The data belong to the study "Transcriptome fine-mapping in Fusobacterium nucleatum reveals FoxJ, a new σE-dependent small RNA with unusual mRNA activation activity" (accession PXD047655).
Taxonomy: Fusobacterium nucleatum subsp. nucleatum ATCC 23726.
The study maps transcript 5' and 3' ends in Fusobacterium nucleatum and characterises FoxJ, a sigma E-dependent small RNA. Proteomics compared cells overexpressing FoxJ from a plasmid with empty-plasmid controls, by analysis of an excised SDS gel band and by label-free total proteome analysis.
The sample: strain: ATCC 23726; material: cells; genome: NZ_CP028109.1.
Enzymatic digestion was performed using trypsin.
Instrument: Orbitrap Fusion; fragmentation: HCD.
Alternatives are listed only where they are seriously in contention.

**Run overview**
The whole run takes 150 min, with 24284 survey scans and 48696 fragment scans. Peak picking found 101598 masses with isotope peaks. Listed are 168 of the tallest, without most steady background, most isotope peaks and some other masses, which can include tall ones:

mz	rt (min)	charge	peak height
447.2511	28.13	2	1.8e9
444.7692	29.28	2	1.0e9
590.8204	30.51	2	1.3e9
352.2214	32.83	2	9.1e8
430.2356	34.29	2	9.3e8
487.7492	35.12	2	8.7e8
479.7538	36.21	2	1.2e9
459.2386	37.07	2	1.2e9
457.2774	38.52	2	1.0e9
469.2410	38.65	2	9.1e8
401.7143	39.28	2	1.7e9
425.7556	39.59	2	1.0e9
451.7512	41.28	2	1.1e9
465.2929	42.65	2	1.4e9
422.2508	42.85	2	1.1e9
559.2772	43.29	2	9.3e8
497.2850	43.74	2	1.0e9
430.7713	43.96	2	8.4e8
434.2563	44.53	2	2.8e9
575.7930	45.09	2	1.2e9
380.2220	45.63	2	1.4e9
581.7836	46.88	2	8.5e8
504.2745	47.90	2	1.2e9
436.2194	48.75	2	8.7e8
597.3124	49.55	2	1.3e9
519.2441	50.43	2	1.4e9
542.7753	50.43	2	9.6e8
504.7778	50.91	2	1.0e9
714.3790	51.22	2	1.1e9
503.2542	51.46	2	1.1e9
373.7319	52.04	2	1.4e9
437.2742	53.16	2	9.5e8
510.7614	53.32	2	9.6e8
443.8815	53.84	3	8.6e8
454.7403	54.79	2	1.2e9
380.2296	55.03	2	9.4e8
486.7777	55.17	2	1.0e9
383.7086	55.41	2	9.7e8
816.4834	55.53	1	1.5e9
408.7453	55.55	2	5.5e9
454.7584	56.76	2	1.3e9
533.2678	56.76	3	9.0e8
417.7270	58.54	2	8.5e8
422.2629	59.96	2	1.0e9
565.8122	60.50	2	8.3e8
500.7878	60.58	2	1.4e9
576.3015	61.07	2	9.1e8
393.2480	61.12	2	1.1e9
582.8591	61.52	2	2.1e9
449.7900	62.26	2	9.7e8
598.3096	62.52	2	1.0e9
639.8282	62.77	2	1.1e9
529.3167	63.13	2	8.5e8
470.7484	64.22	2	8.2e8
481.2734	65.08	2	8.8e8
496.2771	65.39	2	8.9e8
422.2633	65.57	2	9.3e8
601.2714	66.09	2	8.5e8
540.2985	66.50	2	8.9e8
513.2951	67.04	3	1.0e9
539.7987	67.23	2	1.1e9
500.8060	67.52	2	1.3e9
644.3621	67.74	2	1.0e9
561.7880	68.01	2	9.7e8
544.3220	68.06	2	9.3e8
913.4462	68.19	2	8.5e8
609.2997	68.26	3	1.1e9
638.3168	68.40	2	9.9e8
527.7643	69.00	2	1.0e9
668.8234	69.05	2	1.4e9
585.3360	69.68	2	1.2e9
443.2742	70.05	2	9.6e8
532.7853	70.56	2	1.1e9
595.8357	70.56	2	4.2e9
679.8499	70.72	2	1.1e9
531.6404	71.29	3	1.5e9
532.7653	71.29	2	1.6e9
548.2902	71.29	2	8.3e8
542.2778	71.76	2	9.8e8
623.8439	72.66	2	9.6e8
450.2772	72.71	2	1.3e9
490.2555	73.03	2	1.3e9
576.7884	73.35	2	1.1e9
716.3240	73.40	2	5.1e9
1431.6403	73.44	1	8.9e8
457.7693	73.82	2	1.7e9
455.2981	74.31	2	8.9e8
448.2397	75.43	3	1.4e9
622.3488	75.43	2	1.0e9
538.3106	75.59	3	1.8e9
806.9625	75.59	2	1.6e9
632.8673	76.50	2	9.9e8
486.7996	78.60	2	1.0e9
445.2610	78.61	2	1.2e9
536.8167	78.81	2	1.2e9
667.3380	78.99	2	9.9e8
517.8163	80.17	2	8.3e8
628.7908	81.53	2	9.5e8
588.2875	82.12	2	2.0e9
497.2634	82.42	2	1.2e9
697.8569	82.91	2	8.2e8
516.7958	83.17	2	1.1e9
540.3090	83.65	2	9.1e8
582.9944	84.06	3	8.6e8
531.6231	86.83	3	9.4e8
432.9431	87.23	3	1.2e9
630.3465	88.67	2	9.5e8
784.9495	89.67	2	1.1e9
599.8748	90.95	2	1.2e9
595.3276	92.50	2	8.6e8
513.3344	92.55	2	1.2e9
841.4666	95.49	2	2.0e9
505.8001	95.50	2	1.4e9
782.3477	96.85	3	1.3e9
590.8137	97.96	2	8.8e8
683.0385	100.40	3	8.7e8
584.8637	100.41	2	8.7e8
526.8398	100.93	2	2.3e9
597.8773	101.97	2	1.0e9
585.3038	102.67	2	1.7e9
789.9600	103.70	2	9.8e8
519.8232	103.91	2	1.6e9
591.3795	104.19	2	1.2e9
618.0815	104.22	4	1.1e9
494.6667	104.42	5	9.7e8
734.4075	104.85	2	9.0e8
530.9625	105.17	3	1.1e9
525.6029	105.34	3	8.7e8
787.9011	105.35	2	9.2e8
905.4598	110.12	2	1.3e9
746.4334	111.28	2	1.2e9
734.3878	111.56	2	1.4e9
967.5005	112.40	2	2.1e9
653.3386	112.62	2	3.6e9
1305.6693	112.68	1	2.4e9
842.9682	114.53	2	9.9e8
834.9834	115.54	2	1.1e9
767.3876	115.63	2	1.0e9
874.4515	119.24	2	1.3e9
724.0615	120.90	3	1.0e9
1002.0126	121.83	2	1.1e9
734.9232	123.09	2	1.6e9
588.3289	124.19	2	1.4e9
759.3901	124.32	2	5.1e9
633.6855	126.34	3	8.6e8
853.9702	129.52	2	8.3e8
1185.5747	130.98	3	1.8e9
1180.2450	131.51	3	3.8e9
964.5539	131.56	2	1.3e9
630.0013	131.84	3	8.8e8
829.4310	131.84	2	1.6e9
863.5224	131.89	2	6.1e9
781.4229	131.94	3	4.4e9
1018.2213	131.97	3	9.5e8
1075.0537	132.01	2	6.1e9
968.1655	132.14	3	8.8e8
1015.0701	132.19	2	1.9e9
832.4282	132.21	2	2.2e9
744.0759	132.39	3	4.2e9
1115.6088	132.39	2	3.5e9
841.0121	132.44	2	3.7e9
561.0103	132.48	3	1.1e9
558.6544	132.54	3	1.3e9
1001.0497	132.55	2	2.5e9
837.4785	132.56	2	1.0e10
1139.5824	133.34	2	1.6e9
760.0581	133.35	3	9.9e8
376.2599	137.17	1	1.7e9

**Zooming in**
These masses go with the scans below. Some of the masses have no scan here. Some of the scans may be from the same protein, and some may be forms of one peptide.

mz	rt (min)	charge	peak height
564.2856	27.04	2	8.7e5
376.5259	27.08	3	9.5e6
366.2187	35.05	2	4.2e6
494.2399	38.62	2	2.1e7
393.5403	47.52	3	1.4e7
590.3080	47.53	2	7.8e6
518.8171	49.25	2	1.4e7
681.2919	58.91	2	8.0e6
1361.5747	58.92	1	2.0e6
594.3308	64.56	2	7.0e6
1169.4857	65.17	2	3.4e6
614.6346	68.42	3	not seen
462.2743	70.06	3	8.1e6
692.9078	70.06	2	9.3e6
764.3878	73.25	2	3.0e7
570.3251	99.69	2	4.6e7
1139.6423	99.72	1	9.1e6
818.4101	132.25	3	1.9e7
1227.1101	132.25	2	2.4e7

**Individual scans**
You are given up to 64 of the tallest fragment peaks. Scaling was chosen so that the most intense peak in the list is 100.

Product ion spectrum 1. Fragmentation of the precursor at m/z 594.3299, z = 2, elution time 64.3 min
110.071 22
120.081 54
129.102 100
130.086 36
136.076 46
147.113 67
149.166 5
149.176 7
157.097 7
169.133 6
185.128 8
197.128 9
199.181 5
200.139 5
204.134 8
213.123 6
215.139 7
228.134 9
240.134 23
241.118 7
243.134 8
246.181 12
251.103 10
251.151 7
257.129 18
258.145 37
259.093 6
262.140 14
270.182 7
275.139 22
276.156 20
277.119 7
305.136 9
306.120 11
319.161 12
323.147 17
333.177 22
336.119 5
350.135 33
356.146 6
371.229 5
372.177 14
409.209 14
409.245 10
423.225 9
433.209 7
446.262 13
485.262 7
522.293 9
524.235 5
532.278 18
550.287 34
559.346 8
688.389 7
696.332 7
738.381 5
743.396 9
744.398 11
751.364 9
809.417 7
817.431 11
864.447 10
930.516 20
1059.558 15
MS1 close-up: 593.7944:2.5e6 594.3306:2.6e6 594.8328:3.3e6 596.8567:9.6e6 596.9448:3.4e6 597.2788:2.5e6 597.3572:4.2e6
Rank 1: KEIEELLGEK (confidence 0.99)
Source protein: GTPase Era (era, Q8RGM1)
Ion assignments:
* 129.10 = y1-18
* 130.09 = y1-17
* 147.11 = y1
* 240.13 = b2-18
* 241.12 = b2-17
* 258.15 = b2
* 276.16 = y2
* 333.18 = y3
* 371.23 = b3
* 372.18 = internal-EIE
* 446.26 = y4
* 485.26 = internal-IEEL
* 559.35 = y5
* 688.39 = y6
* 817.43 = y7
* 930.52 = y8
* 1059.56 = y9
Likely co-fragmented peptide: ANHLNLDFDK (2+, m/z 593.80): y2 262.14, b3 323.15, y3 409.21, y4 524.24, y6 751.36, y7 864.45

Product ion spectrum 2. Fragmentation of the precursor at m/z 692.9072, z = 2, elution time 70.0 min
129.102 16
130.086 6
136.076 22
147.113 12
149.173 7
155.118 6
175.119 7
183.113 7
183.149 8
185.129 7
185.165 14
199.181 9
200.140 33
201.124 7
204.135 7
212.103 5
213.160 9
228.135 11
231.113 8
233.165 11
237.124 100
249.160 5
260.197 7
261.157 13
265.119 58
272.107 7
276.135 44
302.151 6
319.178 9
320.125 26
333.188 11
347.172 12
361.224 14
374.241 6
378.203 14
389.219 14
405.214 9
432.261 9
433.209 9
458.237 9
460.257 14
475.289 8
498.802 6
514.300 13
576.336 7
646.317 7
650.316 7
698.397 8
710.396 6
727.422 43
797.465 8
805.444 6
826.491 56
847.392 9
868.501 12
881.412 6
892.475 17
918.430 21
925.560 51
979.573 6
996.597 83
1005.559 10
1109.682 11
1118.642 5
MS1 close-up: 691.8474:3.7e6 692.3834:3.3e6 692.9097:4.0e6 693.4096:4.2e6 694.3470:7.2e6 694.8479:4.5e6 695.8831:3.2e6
Rank 1: AGFIAVVGRPNVGK (confidence 0.99)
Source protein: GTPase Era (era, Q8RGM1)
Ion assignments:
* 129.10 = y1-18
* 130.09 = y1-17
* 147.11 = y1
* 204.14 = y2
* 276.14 = b3
* 361.22 = a4
* 389.22 = b4
* 432.26 = a5
* 460.26 = b5
* 498.80 = y10^2+
* 514.30 = y5
* 710.40 = y7-17
* 727.42 = y7
* 826.49 = y8
* 925.56 = y9
* 979.57 = y10-17
* 996.60 = y10
* 1109.68 = y11
Likely co-fragmented peptide: TYLLSTQTTLNK (2+, m/z 691.88): y2 261.16, b2 265.12, y3 374.24, b3 378.20, y4 475.29, y5 576.34, y7 805.44, y8 892.48, y9 1005.56, y10 1118.64

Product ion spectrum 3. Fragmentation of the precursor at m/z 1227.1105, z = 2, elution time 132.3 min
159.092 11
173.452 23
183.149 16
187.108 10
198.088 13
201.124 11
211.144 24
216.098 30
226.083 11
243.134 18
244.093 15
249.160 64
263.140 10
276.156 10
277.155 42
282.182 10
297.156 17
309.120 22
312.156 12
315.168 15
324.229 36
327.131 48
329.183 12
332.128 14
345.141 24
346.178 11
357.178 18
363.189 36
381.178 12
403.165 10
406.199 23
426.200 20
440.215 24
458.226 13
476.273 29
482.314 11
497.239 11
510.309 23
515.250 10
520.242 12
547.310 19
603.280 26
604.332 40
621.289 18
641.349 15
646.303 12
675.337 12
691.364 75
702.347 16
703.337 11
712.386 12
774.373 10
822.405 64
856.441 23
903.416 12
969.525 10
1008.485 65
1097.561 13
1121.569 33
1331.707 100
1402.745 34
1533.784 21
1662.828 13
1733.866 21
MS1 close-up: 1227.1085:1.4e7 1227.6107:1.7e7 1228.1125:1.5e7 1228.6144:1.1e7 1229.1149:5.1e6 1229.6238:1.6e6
Rank 1: YLENTVAEMAPILWMSGALSEK (confidence 0.99)
Source protein: Anaerobic ribonucleoside-triphosphate reductase (nrdD, D5RA83)
Ion assignments:
* 159.09 = W immonium
* 183.15 = internal-PI-28
* 198.09 = internal-NT-18
* 201.12 = internal-TV
* 211.14 = internal-PI
* 216.10 = internal-NT
* 226.08 = internal-EN-18
* 243.13 = internal-LE
* 244.09 = internal-EN
* 249.16 = a2
* 276.16 = y2
* 277.16 = b2
* 282.18 = internal-API
* 297.16 = internal-NTV-18
* 315.17 = internal-NTV
* 324.23 = internal-PIL
* 327.13 = internal-ENT-18
* 329.18 = internal-SGAL
* 332.13 = internal-AEM
* 345.14 = internal-ENT
* 357.18 = internal-LEN
* 363.19 = y3
* 403.17 = internal-AEMA
* 406.20 = b3
* 458.23 = internal-LENT
* 476.27 = y4
* 510.31 = internal-PILW
* 520.24 = b4
* 547.31 = y5
* 603.28 = b5-18
* 604.33 = y6
* 621.29 = b5
* 641.35 = internal-PILWM
* 691.36 = y7
* 702.35 = b6-18
* 703.34 = b6-17
* 774.37 = b7-17
* 822.41 = y8
* 903.42 = b8-17
* 1008.49 = y9
* 1121.57 = y10
* 1331.71 = y12
* 1402.75 = y13
* 1533.78 = y14
* 1662.83 = y15
* 1733.87 = y16

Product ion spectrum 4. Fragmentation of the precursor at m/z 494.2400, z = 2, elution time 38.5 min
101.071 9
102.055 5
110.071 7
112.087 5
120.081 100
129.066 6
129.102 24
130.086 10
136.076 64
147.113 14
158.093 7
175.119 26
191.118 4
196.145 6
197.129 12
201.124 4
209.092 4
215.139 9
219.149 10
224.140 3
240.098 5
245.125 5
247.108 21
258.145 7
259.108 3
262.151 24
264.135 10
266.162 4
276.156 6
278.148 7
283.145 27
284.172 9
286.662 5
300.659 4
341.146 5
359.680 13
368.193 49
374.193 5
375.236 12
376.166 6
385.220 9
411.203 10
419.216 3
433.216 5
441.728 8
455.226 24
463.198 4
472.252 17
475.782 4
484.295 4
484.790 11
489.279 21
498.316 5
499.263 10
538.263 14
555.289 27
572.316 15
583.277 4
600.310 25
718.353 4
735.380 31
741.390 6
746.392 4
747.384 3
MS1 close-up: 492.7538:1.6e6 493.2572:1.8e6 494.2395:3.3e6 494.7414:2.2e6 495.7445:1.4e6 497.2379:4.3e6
Rank 1: unknown

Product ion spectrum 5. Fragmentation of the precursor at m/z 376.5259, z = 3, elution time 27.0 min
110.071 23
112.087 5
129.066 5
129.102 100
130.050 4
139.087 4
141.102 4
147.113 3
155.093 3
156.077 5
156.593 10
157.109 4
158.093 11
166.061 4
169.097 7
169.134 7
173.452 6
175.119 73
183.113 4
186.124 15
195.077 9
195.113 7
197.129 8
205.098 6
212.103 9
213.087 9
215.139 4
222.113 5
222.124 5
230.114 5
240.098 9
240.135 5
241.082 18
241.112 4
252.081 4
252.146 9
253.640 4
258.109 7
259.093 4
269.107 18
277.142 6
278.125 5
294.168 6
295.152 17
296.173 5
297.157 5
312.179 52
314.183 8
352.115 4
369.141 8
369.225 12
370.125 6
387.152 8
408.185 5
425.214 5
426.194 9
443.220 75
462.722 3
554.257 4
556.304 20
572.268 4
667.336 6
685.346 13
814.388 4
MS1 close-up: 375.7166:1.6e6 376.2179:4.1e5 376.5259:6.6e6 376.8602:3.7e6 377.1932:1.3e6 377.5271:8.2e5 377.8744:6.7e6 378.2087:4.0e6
Rank 1: GKQEEIMHR (confidence 0.99)
Source protein: Anaerobic ribonucleoside-triphosphate reductase (nrdD, D5RA83)
Ion assignments:
* 110.07 = H immonium
* 112.09 = R-17 immonium
* 156.59 = y2^2+
* 157.11 = y1-18
* 158.09 = y1-17
* 169.10 = b2-17
* 175.12 = y1
* 186.12 = b2
* 230.11 = internal-QE-28
* 240.10 = internal-QE-18
* 241.08 = internal-EE-18
* 241.11 = internal-MH-28
* 258.11 = internal-QE
* 259.09 = internal-EE
* 269.11 = internal-MH
* 278.13 = b5-17^2+
* 294.17 = y2-18
* 295.15 = y2-17
* 296.17 = b3-18
* 297.16 = b3-17
* 312.18 = y2
* 314.18 = b3
* 369.14 = internal-QEE-18
* 387.15 = internal-QEE
* 425.21 = b4-18
* 426.19 = b4-17
* 462.72 = y7-18^2+
* 554.26 = b5-18
* 556.30 = y4
* 572.27 = b5
* 667.34 = b6-18
* 685.35 = b6
* 814.39 = y6

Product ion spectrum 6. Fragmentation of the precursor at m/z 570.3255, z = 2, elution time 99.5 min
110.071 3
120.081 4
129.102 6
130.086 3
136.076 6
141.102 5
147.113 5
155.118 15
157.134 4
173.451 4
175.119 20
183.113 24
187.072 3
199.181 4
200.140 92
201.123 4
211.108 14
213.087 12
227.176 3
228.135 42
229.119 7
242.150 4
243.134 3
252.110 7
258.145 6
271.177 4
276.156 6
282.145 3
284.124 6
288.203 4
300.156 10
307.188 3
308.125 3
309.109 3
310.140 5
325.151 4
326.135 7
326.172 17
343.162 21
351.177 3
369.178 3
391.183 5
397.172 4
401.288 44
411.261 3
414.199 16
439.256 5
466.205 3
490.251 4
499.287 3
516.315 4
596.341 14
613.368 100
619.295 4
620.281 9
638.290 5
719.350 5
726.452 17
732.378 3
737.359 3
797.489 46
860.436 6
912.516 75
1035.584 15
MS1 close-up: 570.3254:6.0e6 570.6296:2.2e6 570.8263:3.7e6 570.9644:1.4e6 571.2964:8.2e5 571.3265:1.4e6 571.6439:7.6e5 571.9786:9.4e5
Rank 1: NLDAIPDILR (confidence 0.99)
Source protein: Anaerobic ribonucleoside-triphosphate reductase (nrdD, D5RA83)
Ion assignments:
* 175.12 = y1
* 187.07 = internal-DA
* 199.18 = internal-IL-28
* 200.14 = a2
* 201.12 = internal-LD-28
* 211.11 = b2-17
* 213.09 = internal-PD
* 227.18 = internal-IL
* 228.14 = b2
* 229.12 = internal-LD
* 271.18 = y2-17
* 288.20 = y2
* 300.16 = internal-LDA
* 307.19 = y5^2+
* 325.15 = b3-18
* 326.14 = b3-17
* 326.17 = internal-IPD
* 343.16 = b3
* 397.17 = b4-17
* 401.29 = y3
* 414.20 = b4
* 439.26 = internal-IPDI
* 499.29 = y4-17
* 516.32 = y4
* 596.34 = y5-17
* 613.37 = y5
* 726.45 = y6
* 797.49 = y7
* 912.52 = y8

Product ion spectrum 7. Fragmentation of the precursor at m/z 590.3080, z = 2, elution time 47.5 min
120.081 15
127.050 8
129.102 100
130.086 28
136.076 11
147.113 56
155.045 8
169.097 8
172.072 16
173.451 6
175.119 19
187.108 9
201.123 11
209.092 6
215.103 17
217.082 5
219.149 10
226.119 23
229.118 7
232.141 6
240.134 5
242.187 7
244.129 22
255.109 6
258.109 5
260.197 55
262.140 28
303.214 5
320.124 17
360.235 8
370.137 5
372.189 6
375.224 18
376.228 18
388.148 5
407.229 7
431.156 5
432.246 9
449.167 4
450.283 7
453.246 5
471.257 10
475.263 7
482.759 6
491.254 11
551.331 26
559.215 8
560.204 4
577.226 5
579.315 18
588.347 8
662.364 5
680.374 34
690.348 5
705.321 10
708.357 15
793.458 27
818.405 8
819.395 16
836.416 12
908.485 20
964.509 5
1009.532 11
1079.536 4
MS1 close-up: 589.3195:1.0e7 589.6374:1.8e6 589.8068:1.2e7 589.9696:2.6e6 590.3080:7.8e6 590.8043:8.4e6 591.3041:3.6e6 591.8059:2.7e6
Rank 1: VDKQEFGDIK selected as M+1 (confidence 0.99)
Source protein: Anaerobic ribonucleoside-triphosphate reductase (nrdD, D5RA83)
Ion assignments:
* 120.08 = F immonium
* 129.10 = y1-18
* 130.09 = y1-17
* 147.11 = y1
* 187.11 = a2
* 215.10 = b2
* 242.19 = y2-18
* 260.20 = y2
* 320.12 = internal-FGD
* 372.19 = internal-DKQ
* 375.22 = y3
* 432.25 = y4
* 449.17 = internal-EFGD
* 453.25 = b4-18
* 471.26 = b4
* 482.76 = y8^2+
* 579.32 = y5
* 690.35 = y6-18
* 708.36 = y6
* 818.41 = y7-18
* 819.40 = y7-17
* 836.42 = y7
* 964.51 = y8
* 1079.54 = y9

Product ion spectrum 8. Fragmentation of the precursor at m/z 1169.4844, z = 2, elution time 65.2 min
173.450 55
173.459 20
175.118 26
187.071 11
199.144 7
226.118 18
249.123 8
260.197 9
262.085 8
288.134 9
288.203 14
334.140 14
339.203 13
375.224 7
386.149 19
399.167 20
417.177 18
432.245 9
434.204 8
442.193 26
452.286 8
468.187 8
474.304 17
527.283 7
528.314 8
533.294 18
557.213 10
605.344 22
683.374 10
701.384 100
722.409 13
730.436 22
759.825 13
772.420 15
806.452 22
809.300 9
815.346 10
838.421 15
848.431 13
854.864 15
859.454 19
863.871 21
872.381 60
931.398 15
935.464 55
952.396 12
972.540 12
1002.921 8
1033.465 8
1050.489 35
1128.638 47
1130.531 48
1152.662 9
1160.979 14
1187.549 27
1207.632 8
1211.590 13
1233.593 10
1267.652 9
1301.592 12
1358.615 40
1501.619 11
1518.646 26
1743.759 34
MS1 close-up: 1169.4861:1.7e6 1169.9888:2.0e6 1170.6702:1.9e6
Rank 1: EGFTC[Carbamidomethyl]PQC[Carbamidomethyl]GNHDSNEMSVIR (confidence 0.99)
Source protein: Anaerobic ribonucleoside-triphosphate reductase (nrdD, D5RA83)
Ion assignments:
* 175.12 = y1
* 187.07 = b2
* 226.12 = internal-PQ
* 249.12 = internal-FT
* 262.09 = internal-TC[Carbamidomethyl]
* 288.20 = y2
* 334.14 = b3
* 386.15 = internal-C[Carbamidomethyl]PQ
* 417.18 = b4-18
* 474.30 = y4
* 557.21 = internal-PQC[Carbamidomethyl]GN
* 605.34 = y5
* 759.83 = y13^2+
* 815.35 = y14-17^2+
* 848.43 = y7
* 863.87 = y15-17^2+
* 872.38 = y15^2+
* 935.46 = y8
* 952.40 = y16^2+
* 1002.92 = y17^2+
* 1033.47 = y9-17
* 1050.49 = y9
* 1160.98 = precursor-17^2+
* 1187.55 = y10
* 1301.59 = y11
* 1358.62 = y12
* 1501.62 = y13-17
* 1518.65 = y13
* 1743.76 = y15

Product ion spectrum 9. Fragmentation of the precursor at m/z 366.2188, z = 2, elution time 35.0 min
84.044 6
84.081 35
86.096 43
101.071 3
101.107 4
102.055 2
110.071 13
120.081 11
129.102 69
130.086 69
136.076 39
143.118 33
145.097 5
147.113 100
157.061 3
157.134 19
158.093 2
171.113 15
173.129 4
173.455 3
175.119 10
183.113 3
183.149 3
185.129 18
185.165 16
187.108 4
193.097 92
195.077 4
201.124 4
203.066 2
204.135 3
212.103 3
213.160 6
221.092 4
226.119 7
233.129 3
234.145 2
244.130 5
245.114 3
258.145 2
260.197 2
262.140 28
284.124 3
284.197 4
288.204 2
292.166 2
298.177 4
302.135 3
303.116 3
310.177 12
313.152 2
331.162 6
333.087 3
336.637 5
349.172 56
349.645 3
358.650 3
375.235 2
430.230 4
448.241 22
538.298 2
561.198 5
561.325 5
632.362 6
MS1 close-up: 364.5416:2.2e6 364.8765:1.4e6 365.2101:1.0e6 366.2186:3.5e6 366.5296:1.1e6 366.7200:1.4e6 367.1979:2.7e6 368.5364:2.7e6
Rank 1: VAIVSDK (confidence 0.99)
Source protein: GTPase Era (era, Q8RGM1)
Ion assignments:
* 84.08 = K-17 immonium
* 86.10 = L/I immonium
* 101.11 = K immonium
* 129.10 = y1-18
* 130.09 = y1-17
* 143.12 = a2
* 147.11 = y1
* 157.13 = internal-AI-28
* 171.11 = b2
* 185.13 = internal-AI
* 185.17 = internal-IV-28
* 187.11 = internal-VS
* 203.07 = internal-SD
* 213.16 = internal-IV
* 244.13 = y2-18
* 245.11 = y2-17
* 262.14 = y2
* 284.12 = internal-VSD-18
* 284.20 = b3
* 302.14 = internal-VSD
* 331.16 = y3-18
* 349.17 = y3
* 430.23 = y4-18
* 448.24 = y4
* 561.33 = y5
* 632.36 = y6

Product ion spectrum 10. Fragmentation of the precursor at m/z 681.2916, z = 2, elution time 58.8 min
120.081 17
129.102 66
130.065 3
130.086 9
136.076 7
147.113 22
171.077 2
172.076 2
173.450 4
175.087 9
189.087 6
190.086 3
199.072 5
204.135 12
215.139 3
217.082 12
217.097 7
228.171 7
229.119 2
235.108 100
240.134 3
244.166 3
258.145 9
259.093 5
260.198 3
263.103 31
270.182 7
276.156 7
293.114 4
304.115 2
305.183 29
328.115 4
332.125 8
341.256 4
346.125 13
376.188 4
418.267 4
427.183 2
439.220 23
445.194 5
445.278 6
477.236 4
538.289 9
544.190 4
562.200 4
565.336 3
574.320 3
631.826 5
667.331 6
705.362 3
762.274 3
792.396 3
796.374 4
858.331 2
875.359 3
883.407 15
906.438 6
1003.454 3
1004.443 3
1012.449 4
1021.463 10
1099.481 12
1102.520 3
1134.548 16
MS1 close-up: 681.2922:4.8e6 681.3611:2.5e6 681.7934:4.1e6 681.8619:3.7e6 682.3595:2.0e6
Rank 1: DFSESEEVYEK (confidence 0.99)
Source protein: Anaerobic ribonucleoside-triphosphate reductase (nrdD, D5RA83)
Ion assignments:
* 120.08 = F immonium
* 129.10 = y1-18
* 130.09 = y1-17
* 136.08 = Y immonium
* 147.11 = y1
* 189.09 = internal-SE-28
* 199.07 = internal-SE-18
* 217.08 = internal-SE
* 229.12 = internal-EV
* 235.11 = a2
* 258.15 = y2-18
* 259.09 = internal-EE
* 263.10 = b2
* 276.16 = y2
* 293.11 = internal-YE
* 304.12 = internal-SES
* 328.12 = internal-ESE-18
* 332.13 = b3-18
* 346.13 = internal-ESE
* 439.22 = y3
* 445.19 = internal-SEEV
* 538.29 = y4
* 667.33 = y5
* 796.37 = y6
* 883.41 = y7
* 1012.45 = y8
* 1099.48 = y9
Likely co-fragmented peptide: VKLDNSMENAIK (2+, m/z 681.36): b2 228.17, y2 260.20, b3 341.26, y4 445.28, y5 574.32, y6 705.36, y7 792.40, y8 906.44, y9 1021.46, b10 1102.52, y10 1134.55

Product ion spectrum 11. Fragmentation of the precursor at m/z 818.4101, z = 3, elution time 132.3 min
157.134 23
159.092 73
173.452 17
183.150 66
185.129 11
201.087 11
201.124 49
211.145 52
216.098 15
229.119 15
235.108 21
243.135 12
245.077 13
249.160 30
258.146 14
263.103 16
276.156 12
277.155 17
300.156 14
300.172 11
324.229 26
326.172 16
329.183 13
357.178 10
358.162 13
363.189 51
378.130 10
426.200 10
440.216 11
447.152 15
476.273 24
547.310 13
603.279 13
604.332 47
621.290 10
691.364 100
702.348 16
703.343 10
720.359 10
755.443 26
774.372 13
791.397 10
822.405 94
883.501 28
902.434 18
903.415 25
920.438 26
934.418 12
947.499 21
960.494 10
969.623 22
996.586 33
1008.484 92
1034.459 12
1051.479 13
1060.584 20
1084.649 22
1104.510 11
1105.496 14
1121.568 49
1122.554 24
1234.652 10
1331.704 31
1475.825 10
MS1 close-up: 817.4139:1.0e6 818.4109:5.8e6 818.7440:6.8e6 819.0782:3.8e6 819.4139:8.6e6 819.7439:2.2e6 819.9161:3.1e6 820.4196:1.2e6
The same neutral mass as scan 3, in a different charge state and at about the same time. The peaks in common include scan 3's y4, y5, y6, y7, y8, y9, y10 and y12.
Rank 1: YLENTVAEMAPILWMSGALSEK (confidence 0.99)
Source protein: Anaerobic ribonucleoside-triphosphate reductase (nrdD, D5RA83)
Ion assignments:
* 159.09 = W immonium
* 183.15 = internal-PI-28
* 201.09 = internal-AE
* 201.12 = internal-TV
* 211.15 = internal-PI
* 216.10 = internal-NT
* 243.14 = internal-LE
* 249.16 = a2
* 258.15 = y2-18
* 276.16 = y2
* 277.16 = b2
* 300.17 = internal-LW
* 324.23 = internal-PIL
* 329.18 = internal-SGAL
* 357.18 = internal-LEN
* 363.19 = y3
* 476.27 = y4
* 547.31 = y5
* 603.28 = b5-18
* 604.33 = y6
* 621.29 = b5
* 691.36 = y7
* 702.35 = b6-18
* 720.36 = b6
* 774.37 = b7-17
* 791.40 = b7
* 822.41 = y8
* 902.43 = b8-18
* 903.42 = b8-17
* 920.44 = b8
* 1008.48 = y9
* 1034.46 = b9-17
* 1051.48 = b9
* 1104.51 = b10-18
* 1105.50 = b10-17
* 1121.57 = y10
* 1234.65 = y11
* 1331.70 = y12
Likely co-fragmented peptide: AIDEILNPLDYIDGLVNIGIKR (3+, m/z 818.79): b2 185.13, b3 300.16, y9 969.62, y10 1084.65, y13 1475.83

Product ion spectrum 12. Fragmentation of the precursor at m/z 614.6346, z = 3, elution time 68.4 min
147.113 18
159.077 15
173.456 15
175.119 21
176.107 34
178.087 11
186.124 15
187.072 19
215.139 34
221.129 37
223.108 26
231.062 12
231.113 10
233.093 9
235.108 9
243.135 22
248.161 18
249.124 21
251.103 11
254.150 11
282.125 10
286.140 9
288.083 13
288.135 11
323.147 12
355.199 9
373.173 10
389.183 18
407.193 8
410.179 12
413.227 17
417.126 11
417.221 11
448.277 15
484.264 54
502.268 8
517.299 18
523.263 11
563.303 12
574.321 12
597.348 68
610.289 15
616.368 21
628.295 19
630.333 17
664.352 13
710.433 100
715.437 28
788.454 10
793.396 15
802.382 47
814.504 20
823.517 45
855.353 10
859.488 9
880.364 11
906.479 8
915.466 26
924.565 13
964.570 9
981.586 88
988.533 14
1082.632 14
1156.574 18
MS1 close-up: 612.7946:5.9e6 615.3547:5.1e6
Rank 1: YSAGGHISYIETDSLTK (confidence 0.90)
Source protein: Anaerobic ribonucleoside-triphosphate reductase (nrdD, D5RA83)
Ion assignments:
* 147.11 = y1
* 223.11 = a2
* 233.09 = b2-18
* 248.16 = y2
* 251.10 = b2
* 448.28 = y4
* 563.30 = y5
* 664.35 = y6
* 793.40 = y7
* 906.48 = y8
* 1156.57 = y10

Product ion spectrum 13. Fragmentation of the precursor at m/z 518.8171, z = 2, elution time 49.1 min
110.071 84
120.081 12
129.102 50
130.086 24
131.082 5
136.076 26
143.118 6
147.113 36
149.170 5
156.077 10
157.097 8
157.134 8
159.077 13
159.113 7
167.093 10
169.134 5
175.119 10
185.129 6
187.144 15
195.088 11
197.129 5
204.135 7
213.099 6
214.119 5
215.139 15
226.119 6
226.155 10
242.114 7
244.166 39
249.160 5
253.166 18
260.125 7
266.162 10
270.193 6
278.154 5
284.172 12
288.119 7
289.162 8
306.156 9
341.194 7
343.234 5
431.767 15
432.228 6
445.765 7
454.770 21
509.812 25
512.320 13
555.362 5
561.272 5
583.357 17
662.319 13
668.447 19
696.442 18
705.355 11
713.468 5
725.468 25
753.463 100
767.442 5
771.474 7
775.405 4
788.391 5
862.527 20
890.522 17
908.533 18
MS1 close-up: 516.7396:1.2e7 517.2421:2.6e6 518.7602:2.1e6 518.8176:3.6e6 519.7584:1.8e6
Rank 1: LRLEALGHK (confidence 0.99)
Source protein: Anaerobic ribonucleoside-triphosphate reductase (nrdD, D5RA83)
Ion assignments:
* 110.07 = H immonium
* 129.10 = y1-18
* 130.09 = y1-17
* 147.11 = y1
* 157.13 = internal-AL-28
* 167.09 = internal-GH-28
* 185.13 = internal-AL
* 195.09 = internal-GH
* 253.17 = b2-17
* 266.16 = y2-18
* 270.19 = b2
* 284.17 = y2
* 341.19 = y3
* 445.77 = b8^2+
* 509.81 = precursor-18^2+
* 512.32 = b4
* 555.36 = a5
* 583.36 = b5
* 668.45 = a6
* 696.44 = b6
* 725.47 = a7
* 753.46 = b7
* 767.44 = y7
* 862.53 = a8
* 890.52 = b8

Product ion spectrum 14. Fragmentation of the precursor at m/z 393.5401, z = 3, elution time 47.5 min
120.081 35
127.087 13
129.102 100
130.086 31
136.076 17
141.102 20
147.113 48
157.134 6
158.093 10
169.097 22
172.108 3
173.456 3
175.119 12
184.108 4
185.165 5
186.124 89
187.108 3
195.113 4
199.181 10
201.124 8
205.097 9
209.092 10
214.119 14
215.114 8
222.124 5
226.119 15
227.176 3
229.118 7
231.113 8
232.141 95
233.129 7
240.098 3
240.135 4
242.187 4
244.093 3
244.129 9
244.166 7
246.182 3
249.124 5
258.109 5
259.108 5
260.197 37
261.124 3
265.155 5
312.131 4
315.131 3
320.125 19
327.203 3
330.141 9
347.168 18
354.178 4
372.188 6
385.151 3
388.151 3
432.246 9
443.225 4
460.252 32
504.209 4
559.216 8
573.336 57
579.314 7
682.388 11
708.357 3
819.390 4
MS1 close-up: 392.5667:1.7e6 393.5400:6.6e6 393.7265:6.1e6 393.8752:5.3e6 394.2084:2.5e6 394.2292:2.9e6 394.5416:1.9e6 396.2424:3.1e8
Rank 1: VDKQEFGDIK (confidence 0.99)
Source protein: Anaerobic ribonucleoside-triphosphate reductase (nrdD, D5RA83)
Ion assignments:
* 120.08 = F immonium
* 129.10 = y1-18
* 130.09 = y1-17
* 147.11 = y1
* 187.11 = a2
* 242.19 = y2-18
* 260.20 = y2
* 432.25 = y4
* 579.31 = y5
* 708.36 = y6
* 819.39 = y7-17
Likely co-fragmented peptide: NVILDGR (2+, m/z 393.73): y1 175.12, b2 214.12, y2 232.14, b3 327.20, y3 347.17, y4 460.25, y5 573.34

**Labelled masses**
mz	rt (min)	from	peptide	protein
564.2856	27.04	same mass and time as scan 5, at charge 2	GKQEEIMHR	nrdD
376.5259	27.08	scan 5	GKQEEIMHR	nrdD
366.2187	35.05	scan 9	VAIVSDK	era
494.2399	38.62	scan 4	unassigned	-
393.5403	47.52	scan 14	VDKQEFGDIK	nrdD
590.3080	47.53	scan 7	VDKQEFGDIK selected as M+1	nrdD
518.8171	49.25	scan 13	LRLEALGHK	nrdD
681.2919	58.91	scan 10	DFSESEEVYEK	nrdD
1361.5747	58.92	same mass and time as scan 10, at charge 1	DFSESEEVYEK	nrdD
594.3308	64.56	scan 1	KEIEELLGEK	era
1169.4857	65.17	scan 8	EGFTC[Carbamidomethyl]PQC[Carbamidomethyl]GNHDSNEMSVIR	nrdD
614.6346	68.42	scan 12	YSAGGHISYIETDSLTK	nrdD
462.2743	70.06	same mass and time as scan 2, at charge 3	AGFIAVVGRPNVGK	era
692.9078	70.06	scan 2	AGFIAVVGRPNVGK	era
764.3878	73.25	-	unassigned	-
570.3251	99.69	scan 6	NLDAIPDILR	nrdD
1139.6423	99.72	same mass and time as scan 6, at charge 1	NLDAIPDILR	nrdD
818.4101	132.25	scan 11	YLENTVAEMAPILWMSGALSEK	nrdD
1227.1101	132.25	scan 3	YLENTVAEMAPILWMSGALSEK	nrdD

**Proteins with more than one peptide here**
- Scans 1, 2 and 9: 3 peptides of GTPase Era (era, Q8RGM1). These scans cover residues 3-16, 28-34 and 259-268 of its 296 residues.
- Scans 3, 5, 6, 7, 8, 10, 11, 12, 13 and 14: 8 peptides of Anaerobic ribonucleoside-triphosphate reductase (nrdD, D5RA83). These scans cover residues 471-492, 527-537, 577-586, 612-647, 680-699 and 716-724 of its 728 residues.